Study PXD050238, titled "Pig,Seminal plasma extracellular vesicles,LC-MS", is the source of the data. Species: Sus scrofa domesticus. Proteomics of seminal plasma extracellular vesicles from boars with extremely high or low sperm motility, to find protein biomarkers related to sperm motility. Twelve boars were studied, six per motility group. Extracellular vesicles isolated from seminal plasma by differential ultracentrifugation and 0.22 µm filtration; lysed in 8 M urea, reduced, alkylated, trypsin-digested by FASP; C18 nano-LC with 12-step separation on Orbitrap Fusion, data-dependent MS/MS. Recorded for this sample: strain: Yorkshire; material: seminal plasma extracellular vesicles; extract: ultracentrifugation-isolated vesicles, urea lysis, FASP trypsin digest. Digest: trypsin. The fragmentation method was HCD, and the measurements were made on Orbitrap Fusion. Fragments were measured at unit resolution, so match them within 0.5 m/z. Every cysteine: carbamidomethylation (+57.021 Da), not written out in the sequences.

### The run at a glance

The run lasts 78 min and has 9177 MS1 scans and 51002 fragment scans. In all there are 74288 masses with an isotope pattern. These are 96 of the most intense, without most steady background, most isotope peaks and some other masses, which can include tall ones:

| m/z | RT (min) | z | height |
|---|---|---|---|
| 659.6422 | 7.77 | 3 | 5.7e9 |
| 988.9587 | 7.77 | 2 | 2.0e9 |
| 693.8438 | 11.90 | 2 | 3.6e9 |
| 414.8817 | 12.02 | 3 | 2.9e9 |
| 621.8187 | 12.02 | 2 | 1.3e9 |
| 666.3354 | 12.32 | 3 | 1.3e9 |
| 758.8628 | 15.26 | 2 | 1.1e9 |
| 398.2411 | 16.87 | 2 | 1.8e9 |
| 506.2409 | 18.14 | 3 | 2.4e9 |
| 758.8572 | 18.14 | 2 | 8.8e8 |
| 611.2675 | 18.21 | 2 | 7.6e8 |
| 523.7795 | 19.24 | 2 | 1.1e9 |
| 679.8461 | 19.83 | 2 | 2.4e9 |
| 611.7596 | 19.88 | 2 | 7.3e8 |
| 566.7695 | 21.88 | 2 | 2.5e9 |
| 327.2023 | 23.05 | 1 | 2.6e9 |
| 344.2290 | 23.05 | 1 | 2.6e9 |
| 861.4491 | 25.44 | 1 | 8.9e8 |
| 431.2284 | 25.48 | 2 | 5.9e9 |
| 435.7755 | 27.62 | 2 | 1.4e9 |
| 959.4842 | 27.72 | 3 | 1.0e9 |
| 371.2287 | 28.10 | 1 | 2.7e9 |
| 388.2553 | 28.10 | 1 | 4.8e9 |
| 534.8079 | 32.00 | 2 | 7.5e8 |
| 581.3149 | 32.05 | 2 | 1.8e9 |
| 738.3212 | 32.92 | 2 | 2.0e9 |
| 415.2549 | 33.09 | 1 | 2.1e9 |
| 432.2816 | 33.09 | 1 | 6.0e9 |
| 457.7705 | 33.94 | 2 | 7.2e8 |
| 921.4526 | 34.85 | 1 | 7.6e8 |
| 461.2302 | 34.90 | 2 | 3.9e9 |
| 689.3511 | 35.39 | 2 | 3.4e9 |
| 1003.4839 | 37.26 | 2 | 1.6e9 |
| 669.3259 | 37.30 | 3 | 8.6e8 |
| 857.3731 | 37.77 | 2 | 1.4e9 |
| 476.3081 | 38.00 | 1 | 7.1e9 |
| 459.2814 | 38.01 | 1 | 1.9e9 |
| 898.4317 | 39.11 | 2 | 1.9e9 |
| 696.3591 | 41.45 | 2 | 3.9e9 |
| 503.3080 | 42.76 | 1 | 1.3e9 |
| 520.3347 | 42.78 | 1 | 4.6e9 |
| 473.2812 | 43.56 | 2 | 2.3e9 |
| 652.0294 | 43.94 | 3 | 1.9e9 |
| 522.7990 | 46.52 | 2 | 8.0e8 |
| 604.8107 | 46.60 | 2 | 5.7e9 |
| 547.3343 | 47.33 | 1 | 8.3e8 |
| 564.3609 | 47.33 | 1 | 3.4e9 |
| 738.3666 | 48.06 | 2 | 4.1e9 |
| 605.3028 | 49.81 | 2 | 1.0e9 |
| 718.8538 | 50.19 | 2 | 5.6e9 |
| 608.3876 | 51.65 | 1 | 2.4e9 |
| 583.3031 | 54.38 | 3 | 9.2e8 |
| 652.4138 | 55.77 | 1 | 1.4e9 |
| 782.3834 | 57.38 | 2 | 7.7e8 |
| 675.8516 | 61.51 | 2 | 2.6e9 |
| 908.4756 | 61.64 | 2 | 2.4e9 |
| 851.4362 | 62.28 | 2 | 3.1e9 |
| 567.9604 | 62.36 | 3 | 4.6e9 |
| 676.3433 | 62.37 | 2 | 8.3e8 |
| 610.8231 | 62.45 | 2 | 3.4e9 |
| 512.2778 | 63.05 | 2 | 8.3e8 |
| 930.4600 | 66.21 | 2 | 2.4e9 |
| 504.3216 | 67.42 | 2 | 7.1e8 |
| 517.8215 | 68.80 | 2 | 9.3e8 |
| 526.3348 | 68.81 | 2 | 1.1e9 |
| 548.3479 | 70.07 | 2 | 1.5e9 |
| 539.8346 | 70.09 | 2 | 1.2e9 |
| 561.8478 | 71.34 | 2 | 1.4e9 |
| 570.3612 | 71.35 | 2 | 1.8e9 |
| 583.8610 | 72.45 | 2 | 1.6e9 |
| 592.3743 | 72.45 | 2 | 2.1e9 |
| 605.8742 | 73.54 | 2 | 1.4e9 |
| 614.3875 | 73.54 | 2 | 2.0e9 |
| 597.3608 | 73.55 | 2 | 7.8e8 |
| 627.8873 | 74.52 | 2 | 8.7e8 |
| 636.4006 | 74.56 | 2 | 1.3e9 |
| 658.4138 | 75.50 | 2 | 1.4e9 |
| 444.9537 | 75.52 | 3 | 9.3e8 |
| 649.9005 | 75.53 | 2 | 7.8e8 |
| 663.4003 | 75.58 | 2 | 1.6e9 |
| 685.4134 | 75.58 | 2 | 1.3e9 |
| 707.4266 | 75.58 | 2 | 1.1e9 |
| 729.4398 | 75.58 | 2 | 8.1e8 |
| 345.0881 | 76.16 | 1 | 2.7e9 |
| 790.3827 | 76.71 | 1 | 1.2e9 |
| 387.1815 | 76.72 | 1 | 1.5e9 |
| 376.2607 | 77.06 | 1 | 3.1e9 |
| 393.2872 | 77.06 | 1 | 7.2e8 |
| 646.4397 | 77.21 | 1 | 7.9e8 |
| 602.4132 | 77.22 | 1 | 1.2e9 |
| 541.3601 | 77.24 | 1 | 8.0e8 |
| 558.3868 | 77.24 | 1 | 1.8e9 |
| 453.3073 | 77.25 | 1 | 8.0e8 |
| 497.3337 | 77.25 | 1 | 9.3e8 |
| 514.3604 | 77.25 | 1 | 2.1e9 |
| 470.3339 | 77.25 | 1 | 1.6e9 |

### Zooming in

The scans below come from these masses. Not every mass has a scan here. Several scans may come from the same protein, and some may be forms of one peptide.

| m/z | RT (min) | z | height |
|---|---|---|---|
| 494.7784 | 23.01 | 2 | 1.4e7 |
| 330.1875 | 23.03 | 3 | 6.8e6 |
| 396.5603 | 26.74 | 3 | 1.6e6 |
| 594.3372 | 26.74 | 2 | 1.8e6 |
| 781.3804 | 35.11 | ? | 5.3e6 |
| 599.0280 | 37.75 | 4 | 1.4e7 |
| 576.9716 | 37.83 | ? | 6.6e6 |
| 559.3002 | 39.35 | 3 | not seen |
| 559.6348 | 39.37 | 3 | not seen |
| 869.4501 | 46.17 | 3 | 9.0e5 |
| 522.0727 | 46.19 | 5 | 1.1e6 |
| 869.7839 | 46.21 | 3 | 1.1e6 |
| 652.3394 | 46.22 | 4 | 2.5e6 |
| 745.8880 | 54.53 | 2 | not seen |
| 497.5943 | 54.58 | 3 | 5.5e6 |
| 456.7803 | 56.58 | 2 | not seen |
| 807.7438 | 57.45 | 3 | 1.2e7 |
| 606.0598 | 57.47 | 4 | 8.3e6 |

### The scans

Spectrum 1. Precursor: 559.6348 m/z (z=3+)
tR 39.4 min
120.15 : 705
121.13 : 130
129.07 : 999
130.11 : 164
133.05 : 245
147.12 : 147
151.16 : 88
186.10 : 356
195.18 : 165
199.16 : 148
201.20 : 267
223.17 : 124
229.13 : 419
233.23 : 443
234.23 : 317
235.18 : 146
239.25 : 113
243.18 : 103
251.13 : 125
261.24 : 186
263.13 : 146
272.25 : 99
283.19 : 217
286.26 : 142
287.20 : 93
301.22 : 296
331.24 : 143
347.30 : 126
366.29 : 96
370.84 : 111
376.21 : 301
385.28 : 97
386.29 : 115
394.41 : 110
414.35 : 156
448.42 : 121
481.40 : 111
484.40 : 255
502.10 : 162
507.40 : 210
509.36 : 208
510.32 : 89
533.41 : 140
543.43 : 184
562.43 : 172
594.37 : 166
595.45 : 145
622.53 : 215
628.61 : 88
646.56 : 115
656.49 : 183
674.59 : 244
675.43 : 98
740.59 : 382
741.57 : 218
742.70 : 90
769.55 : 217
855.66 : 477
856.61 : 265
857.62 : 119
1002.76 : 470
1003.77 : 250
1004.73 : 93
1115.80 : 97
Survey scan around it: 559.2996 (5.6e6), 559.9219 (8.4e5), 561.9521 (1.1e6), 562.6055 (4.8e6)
Marked peaks: 120.15 = Imm-F, 855.66 = y8, 1002.76 = y9, 740.59 = y7, 186.10 = b2, 301.22 = b3, 856.61 = y8 isotope, 484.40 = y4, 1003.77 = y9 isotope, 674.59 = b6, 741.57 = y7 isotope, 283.19 = b3-H2O, 543.43 = b5-H2O, 656.49 = b6-H2O or b12-H2O^2+, 594.37 = y5-H2O, 502.10 = y9^2+, 414.35 = b4, 147.12 = y1, 286.26 = y8^3+, 347.30 = y3, 646.56 = a6, 370.84 = y7^2+, 675.43 = b6 isotope, 1115.80 = y10, 151.16 = b3^2+
Leading candidate: GKDIFIFDGAQHISK isolated at M+1
Probability: 99%

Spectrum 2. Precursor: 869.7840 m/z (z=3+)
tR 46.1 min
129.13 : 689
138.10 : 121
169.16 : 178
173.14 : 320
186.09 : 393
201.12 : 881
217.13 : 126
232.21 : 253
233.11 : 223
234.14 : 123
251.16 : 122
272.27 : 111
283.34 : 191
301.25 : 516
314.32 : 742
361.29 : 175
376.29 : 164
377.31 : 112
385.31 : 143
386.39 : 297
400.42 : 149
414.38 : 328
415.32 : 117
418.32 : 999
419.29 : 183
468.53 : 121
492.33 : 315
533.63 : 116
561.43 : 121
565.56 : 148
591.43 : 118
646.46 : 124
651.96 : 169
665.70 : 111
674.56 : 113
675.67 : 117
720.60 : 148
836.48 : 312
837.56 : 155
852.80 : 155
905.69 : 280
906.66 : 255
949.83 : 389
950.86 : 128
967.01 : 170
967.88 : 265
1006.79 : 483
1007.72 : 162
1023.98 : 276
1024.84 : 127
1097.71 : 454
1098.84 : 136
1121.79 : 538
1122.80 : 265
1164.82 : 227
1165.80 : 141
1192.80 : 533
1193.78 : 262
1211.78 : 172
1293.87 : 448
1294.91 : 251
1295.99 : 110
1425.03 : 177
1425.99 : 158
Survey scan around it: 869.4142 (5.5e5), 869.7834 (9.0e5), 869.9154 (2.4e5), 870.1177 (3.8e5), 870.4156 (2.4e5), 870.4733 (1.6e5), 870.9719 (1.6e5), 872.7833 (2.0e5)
Marked peaks: 418.32 = y4, 129.13 = y1-H2O, 1192.80 = b11, 301.25 = b3, 186.09 = b2, 949.83 = y9, 414.38 = b4, 386.39 = a4, 1023.98 = y19^2+, 1193.78 = b11 isotope, 1164.82 = y11, 283.34 = b3-H2O or y5^2+, 419.29 = y4 isotope, 169.16 = b2-NH3, 967.01 = y18^2+, 400.42 = y4-H2O, 565.56 = y5, 1165.80 = y11 isotope, 950.86 = y9 isotope, 217.13 = y2-NH3, 646.46 = a6, 561.43 = b5, 415.32 = b4 isotope, 674.56 = b6, 665.70 = b12^2+
Leading candidate: GKDIFIFDGAQHISKPSEAFPSSK isolated at M+1
Probability: 95%

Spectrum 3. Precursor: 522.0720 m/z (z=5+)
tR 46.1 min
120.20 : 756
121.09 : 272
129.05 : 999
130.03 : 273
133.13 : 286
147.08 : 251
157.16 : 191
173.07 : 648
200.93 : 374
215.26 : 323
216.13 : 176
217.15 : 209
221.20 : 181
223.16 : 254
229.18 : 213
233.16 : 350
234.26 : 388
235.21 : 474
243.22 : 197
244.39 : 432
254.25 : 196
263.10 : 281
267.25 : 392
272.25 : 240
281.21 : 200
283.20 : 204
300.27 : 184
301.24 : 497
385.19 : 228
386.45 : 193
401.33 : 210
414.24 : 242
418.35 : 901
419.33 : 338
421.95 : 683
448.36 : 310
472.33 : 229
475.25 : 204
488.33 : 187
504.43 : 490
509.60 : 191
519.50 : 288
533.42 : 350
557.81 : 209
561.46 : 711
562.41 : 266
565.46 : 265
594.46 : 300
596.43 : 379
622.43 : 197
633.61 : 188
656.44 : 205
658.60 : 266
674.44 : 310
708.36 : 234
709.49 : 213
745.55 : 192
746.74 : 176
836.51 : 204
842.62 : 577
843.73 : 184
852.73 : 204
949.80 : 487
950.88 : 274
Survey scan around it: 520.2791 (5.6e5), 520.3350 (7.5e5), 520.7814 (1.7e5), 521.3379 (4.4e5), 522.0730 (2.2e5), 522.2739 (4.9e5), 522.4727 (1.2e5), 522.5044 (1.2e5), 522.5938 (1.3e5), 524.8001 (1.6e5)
Marked peaks: 418.35 = y4, 120.20 = Imm-F, 561.46 = b5, 301.24 = b3, 234.26 = y2, 419.33 = y4 isotope, 674.44 = b6, 562.41 = b5 isotope, 565.46 = y5, 147.08 = y1, 414.24 = b4, 401.33 = y4-NH3, 656.44 = b6-H2O or b12-H2O^2+, 283.20 = b3-H2O or y5^2+, 281.21 = b5^2+
Leading candidate: GKDIFIFDGAQHISKPSEAFPSSK
Probability: 99%

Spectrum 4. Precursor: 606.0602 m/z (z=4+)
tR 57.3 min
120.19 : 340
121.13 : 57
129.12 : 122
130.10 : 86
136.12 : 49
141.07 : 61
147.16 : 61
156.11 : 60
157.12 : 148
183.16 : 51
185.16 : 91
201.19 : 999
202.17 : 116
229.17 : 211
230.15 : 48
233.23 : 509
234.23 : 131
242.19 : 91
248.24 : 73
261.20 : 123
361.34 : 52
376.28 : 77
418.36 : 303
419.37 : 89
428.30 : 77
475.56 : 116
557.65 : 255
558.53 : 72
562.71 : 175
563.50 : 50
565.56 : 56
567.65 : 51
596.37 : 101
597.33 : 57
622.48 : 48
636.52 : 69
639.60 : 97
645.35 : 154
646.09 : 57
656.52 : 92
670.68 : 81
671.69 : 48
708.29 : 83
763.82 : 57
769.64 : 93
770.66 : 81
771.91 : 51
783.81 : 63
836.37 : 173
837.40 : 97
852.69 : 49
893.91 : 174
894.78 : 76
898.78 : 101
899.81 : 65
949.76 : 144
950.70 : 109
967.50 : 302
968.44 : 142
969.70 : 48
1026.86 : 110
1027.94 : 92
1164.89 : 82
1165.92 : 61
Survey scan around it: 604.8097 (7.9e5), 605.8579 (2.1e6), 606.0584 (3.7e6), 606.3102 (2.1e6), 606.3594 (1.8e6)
Against scan 3, this peptide measures about 185.11 Da lighter. Recurring here: scan 3's y1, y4 and y5. Moved by the same mass: that scan's b4 to 229.17 (b2 here), b5 to 376.28 (b3 here).
Marked peaks: 201.19 = a2, 120.19 = Imm-F, 418.36 = y4, 229.17 = b2, 893.91 = y17^2+ or b16^2+, 836.37 = y16^2+, 645.35 = y18^3+, 949.76 = y9, 129.12 = y1-H2O, 475.56 = y9^2+, 950.70 = y9 isotope, 596.37 = y17^3+ or b16^3+, 639.60 = y12^2+, 769.64 = y21^3+, 419.37 = y4 isotope, 708.29 = y13^2+, 1164.89 = y11, 376.28 = b3, 1165.92 = y11 isotope, 147.16 = y1, 565.56 = y5, 771.91 = y14^2+, 852.69 = y8
Leading candidate: DIFIFDGAQHISKPSEAFPSSK
Probability: 99%

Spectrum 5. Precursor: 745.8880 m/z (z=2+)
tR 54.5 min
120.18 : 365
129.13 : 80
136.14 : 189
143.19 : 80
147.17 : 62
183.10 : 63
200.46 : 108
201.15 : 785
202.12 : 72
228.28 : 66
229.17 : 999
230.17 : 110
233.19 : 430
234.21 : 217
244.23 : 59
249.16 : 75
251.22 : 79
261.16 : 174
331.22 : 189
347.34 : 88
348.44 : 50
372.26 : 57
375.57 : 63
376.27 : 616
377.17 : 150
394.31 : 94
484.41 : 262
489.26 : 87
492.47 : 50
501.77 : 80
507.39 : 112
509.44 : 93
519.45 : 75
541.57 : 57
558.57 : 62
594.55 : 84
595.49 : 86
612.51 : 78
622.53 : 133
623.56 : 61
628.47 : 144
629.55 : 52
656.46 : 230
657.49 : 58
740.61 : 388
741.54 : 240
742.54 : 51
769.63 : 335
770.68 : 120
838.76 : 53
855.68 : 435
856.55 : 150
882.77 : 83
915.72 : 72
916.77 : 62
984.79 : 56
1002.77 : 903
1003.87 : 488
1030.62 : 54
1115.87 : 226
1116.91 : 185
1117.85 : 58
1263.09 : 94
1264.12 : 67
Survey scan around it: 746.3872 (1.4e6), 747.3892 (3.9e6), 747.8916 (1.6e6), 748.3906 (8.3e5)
Compared with scan 4, the neutral mass is about 930.45 Da lighter. The peaks in common include that scan's b2, b3 and y1.
Marked peaks: 229.17 = b2, 1002.77 = y9, 201.15 = a2, 376.27 = b3, 1003.87 = y9 isotope, 855.68 = y8, 740.61 = y7, 120.18 = Imm-F, 484.41 = y4, 741.54 = y7 isotope, 1115.87 = y10, 1116.91 = y10 isotope, 856.55 = y8 isotope, 377.17 = b3 isotope, 347.34 = y3, 489.26 = b4, 595.49 = y5-NH3, 594.55 = y5-H2O, 501.77 = y9^2+, 129.13 = y1-H2O, 612.51 = y5, 147.17 = y1, 558.57 = y10^2+, 984.79 = y9-H2O
Leading candidate: DIFIFDGAQHISK
Probability: 99%

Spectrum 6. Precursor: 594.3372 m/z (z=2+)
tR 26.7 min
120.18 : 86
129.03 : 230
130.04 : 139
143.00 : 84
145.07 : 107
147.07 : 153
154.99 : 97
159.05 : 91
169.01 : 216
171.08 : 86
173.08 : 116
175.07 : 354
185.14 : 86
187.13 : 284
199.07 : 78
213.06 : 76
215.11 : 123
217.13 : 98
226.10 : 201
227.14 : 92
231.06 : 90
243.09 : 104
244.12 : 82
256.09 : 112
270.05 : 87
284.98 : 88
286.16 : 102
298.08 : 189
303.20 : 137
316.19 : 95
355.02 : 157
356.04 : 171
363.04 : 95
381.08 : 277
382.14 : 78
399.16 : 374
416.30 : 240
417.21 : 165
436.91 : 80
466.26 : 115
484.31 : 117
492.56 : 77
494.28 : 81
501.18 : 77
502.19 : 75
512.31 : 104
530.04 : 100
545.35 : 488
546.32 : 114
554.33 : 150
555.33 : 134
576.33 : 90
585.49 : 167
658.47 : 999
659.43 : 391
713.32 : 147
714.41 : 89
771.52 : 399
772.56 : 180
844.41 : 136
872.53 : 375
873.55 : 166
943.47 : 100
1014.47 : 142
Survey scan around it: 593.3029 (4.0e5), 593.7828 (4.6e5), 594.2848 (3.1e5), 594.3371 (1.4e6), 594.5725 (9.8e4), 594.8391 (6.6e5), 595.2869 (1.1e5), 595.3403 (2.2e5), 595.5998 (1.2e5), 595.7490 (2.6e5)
Marked peaks: 658.47 = y5, 545.35 = y4, 771.52 = y6, 659.43 = y5 isotope, 872.53 = y7, 399.16 = b4-H2O, 175.07 = y1, 187.13 = b2, 416.30 = y3, 169.01 = b2-H2O, 298.08 = b3-H2O, 772.56 = y6 isotope, 585.49 = precursor-H2O^2+, 873.55 = y7 isotope, 417.21 = b4, 303.20 = y2, 546.32 = y4 isotope, 512.31 = b5-H2O, 286.16 = y2-NH3, 530.04 = y9^2+, 316.19 = b3, 159.05 = a2, 436.91 = y7^2+, 492.56 = y8-H2O^2+, 501.18 = y8^2+
Leading candidate: EGETIIELKR
Probability: 99%

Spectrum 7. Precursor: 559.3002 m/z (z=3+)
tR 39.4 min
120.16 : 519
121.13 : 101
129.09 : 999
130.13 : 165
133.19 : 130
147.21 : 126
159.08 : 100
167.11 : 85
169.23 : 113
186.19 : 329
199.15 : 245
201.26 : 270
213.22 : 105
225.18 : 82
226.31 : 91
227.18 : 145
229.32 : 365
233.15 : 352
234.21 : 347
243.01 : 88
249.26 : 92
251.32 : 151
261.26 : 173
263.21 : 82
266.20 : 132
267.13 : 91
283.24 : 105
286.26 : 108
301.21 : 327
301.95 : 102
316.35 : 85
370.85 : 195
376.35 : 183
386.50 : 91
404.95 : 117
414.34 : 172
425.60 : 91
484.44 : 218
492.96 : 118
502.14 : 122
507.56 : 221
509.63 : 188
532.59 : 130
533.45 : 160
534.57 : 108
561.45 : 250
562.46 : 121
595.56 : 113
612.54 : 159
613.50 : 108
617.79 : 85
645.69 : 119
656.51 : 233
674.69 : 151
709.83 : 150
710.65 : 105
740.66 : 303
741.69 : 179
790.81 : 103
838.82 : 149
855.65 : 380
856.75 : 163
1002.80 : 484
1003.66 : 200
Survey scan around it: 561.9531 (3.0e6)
Compared with scan 5, the neutral mass is about 185.12 Da heavier. The peaks in common include scan 5's y1, y4, y5, y7, y8, y9 and y9^2+. Moved by the same mass: scan 5's b2 to 414.34 (b4 here), b3 to 561.45 (b5 here), b4 to 674.69 (b6 here).
Marked peaks: 129.09 = y1-H2O, 120.16 = Imm-F, 1002.80 = y9, 855.65 = y8, 186.19 = b2, 301.21 = b3, 740.66 = y7, 561.45 = b5, 656.51 = b6-H2O or b12-H2O^2+, 484.44 = y4, 1003.66 = y9 isotope, 370.85 = y7^2+, 741.69 = y7 isotope, 414.34 = b4, 856.75 = y8 isotope, 612.54 = y5, 674.69 = b6, 147.21 = y1, 502.14 = y9^2+, 562.46 = b5 isotope, 169.23 = b2-NH3, 283.24 = b3-H2O, 243.01 = y4^2+
Leading candidate: GKDIFIFDGAQHISK
Probability: 99%

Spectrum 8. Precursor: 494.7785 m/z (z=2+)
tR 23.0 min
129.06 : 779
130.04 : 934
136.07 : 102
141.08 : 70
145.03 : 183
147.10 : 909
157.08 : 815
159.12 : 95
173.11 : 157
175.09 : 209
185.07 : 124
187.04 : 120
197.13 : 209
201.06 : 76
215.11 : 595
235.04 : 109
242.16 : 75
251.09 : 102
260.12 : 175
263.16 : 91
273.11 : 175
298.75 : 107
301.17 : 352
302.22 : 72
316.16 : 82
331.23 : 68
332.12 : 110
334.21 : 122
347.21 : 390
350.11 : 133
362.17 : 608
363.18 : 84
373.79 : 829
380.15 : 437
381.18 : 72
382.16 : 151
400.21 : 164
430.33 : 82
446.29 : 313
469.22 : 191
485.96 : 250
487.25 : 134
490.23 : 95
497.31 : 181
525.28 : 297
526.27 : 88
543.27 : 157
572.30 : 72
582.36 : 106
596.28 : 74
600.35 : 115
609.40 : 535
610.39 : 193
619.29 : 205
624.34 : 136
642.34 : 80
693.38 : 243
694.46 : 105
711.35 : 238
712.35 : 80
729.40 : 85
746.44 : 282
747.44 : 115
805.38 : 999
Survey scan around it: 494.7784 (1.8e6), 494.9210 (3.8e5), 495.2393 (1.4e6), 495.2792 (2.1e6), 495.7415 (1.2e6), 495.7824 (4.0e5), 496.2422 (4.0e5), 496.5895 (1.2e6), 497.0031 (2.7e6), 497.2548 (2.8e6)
Marked peaks: 130.04 = y1-NH3, 147.10 = y1, 373.79 = y6^2+, 129.06 = y1-H2O, 362.17 = b3-H2O, 215.11 = a2, 609.40 = y5, 380.15 = b3, 347.21 = y3, 446.29 = y4, 525.28 = b4-H2O, 746.44 = y6, 485.96 = precursor-H2O^2+, 711.35 = b6-H2O, 610.39 = y5 isotope, 260.12 = y2, 543.27 = b4, 624.34 = b5-H2O, 747.44 = y6 isotope, 136.07 = Imm-Y, 526.27 = b4-H2O isotope, 729.40 = b6 or y6-NH3, 363.18 = b3-H2O isotope, 430.33 = y7^2+, 642.34 = b5, 712.35 = b6-H2O isotope, 242.16 = y2-H2O, 381.18 = b3 isotope
Leading candidate: ELHYVSLK
Probability: 99%

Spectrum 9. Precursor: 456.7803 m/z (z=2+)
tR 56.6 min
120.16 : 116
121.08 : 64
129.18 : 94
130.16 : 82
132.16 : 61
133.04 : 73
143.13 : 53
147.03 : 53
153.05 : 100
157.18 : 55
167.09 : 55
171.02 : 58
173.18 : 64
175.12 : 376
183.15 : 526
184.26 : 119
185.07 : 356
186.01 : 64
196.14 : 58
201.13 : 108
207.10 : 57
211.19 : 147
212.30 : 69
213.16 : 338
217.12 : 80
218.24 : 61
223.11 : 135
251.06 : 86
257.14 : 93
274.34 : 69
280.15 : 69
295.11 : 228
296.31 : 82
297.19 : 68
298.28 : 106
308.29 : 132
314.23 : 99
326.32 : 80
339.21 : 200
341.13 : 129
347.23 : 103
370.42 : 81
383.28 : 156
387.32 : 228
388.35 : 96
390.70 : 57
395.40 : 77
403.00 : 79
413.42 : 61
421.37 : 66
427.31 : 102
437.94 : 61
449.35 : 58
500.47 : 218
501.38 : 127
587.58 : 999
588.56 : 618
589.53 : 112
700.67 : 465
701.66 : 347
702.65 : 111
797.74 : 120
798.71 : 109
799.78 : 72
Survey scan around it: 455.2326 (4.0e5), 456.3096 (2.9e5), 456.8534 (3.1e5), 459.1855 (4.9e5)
Marked peaks: 587.58 = y5, 700.67 = y6, 175.12 = y1, 185.07 = a2, 213.16 = b2, 387.32 = y3, 500.47 = y4, 308.29 = b3-H2O, 797.74 = y7, 298.28 = a3, 251.06 = y4^2+, 370.42 = y3-NH3, 326.32 = b3, 395.40 = b4-H2O, 274.34 = y2, 413.42 = b4, 157.18 = y1-H2O
Leading candidate: DPLSILVR
Probability: 98%

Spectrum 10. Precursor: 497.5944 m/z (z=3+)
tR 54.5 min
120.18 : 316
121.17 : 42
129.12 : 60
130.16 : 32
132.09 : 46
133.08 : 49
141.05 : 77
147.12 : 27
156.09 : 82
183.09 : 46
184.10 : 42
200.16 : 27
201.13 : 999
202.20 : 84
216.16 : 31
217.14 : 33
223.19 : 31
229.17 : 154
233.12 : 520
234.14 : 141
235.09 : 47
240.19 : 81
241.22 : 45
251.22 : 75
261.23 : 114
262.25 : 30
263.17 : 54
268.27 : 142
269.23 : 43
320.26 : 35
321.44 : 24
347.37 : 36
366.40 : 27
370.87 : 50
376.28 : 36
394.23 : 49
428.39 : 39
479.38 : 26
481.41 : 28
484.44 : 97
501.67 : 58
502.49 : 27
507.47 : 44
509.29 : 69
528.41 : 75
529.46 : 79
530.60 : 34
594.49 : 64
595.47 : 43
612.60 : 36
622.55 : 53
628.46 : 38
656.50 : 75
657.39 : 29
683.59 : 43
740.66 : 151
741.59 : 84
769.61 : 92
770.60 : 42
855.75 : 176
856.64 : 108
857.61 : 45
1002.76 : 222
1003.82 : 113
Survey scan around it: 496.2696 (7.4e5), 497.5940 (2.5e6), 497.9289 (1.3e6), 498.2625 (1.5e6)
The same neutral mass as scan 5, at another charge and at about the same time. The peaks in common include scan 5's b2, y3, y4, y5, y7, y8 and y9.
Marked peaks: 201.13 = a2, 120.18 = Imm-F, 1002.76 = y9, 855.75 = y8, 229.17 = b2, 740.66 = y7, 1003.82 = y9 isotope, 856.64 = y8 isotope, 484.44 = y4, 741.59 = y7 isotope, 594.49 = y5-H2O, 370.87 = y7^2+, 683.59 = y6, 428.39 = y8^2+, 612.60 = y5, 347.37 = y3
Leading candidate: DIFIFDGAQHISK
Probability: 99%

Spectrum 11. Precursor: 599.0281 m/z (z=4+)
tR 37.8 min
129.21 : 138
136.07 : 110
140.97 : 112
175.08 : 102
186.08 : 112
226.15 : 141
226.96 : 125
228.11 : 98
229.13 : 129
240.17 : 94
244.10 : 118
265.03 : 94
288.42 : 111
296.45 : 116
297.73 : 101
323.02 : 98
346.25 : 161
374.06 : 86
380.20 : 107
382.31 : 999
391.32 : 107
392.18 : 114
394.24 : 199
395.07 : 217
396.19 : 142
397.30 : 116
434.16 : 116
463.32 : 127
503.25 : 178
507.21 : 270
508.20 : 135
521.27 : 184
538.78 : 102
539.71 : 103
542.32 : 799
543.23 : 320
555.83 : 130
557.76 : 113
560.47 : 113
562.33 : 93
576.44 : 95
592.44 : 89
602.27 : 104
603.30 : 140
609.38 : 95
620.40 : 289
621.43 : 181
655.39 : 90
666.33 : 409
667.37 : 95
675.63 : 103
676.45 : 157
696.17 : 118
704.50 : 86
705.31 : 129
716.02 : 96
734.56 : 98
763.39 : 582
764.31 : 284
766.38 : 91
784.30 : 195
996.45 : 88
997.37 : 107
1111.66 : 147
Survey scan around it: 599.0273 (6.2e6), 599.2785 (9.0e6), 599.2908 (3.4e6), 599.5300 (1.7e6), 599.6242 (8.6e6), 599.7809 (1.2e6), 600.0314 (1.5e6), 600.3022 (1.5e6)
Marked peaks: nothing assigned
Leading candidate: no reliable match

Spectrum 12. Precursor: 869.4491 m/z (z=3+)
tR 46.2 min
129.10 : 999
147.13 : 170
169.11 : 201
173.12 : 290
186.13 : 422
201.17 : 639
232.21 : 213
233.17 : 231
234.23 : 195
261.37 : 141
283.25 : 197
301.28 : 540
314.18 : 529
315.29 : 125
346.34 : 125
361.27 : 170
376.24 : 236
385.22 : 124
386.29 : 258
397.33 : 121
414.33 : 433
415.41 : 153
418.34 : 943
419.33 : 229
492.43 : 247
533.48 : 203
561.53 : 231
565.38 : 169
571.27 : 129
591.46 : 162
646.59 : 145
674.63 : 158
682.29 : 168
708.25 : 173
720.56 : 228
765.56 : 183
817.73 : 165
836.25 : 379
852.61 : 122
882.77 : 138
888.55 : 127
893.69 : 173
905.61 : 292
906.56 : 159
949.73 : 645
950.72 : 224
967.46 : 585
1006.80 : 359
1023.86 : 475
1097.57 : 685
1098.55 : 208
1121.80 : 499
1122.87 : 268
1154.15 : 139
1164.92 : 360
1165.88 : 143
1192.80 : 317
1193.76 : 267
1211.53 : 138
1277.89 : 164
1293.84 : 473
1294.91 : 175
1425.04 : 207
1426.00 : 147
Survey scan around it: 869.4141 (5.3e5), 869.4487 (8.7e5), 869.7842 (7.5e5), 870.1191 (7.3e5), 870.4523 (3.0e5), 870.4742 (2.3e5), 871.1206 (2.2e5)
The same neutral mass as scan 3, in a different charge state and at about the same time. Shared peaks include that scan's b3, b4, b5, b6, y1, y4 and y5.
Marked peaks: 418.34 = y4, 949.73 = y9, 967.46 = y18^2+, 301.28 = b3, 1023.86 = y19^2+, 414.33 = b4, 186.13 = b2, 836.25 = y16^2+, 1164.92 = y11, 1192.80 = b11, 1193.76 = b11 isotope, 386.29 = a4, 561.53 = b5, 419.33 = y4 isotope, 950.72 = y9 isotope, 283.25 = b3-H2O or y5^2+, 765.56 = y7, 893.69 = y17^2+, 708.25 = y13^2+, 147.13 = y1, 565.38 = y5, 1277.89 = y12, 674.63 = b6, 415.41 = b4 isotope, 646.59 = a6, 1165.88 = y11 isotope, 1211.53 = y22^2+, 852.61 = y8, 397.33 = b4-NH3
Leading candidate: GKDIFIFDGAQHISKPSEAFPSSK
Probability: 99%

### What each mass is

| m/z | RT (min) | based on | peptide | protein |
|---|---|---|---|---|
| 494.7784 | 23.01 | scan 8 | ELHYVSLK | PKD2L2 |
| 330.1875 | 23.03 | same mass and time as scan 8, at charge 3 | ELHYVSLK | PKD2L2 |
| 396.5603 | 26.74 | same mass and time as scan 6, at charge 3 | EGETIIELKR | CD47 |
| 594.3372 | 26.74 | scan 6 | EGETIIELKR | CD47 |
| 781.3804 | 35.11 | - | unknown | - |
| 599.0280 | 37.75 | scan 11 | unknown | - |
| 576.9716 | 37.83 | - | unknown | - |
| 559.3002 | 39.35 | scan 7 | GKDIFIFDGAQHISK | CD47 |
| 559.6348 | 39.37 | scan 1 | GKDIFIFDGAQHISK isolated at M+1 | CD47 |
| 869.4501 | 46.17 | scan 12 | GKDIFIFDGAQHISKPSEAFPSSK | CD47 |
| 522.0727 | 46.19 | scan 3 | GKDIFIFDGAQHISKPSEAFPSSK | CD47 |
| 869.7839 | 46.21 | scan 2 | GKDIFIFDGAQHISKPSEAFPSSK isolated at M+1 | CD47 |
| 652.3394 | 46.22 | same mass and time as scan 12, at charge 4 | GKDIFIFDGAQHISKPSEAFPSSK | CD47 |
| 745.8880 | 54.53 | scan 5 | DIFIFDGAQHISK | CD47 |
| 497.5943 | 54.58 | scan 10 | DIFIFDGAQHISK | CD47 |
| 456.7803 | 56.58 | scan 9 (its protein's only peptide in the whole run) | DPLSILVR | Ubiquitin-like protein ISG15 (A0A4X1W935) (rests on one peptide) |
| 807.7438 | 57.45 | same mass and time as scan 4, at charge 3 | DIFIFDGAQHISKPSEAFPSSK | CD47 |
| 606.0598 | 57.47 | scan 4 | DIFIFDGAQHISKPSEAFPSSK | CD47 |

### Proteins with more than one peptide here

- Scans 1, 2, 3, 4, 5, 6, 7, 10 and 12: 5 peptides of Leukocyte surface antigen CD47 (CD47, Q9GKE8). These scans cover residues 62-85 and 120-129 of its 303 residues.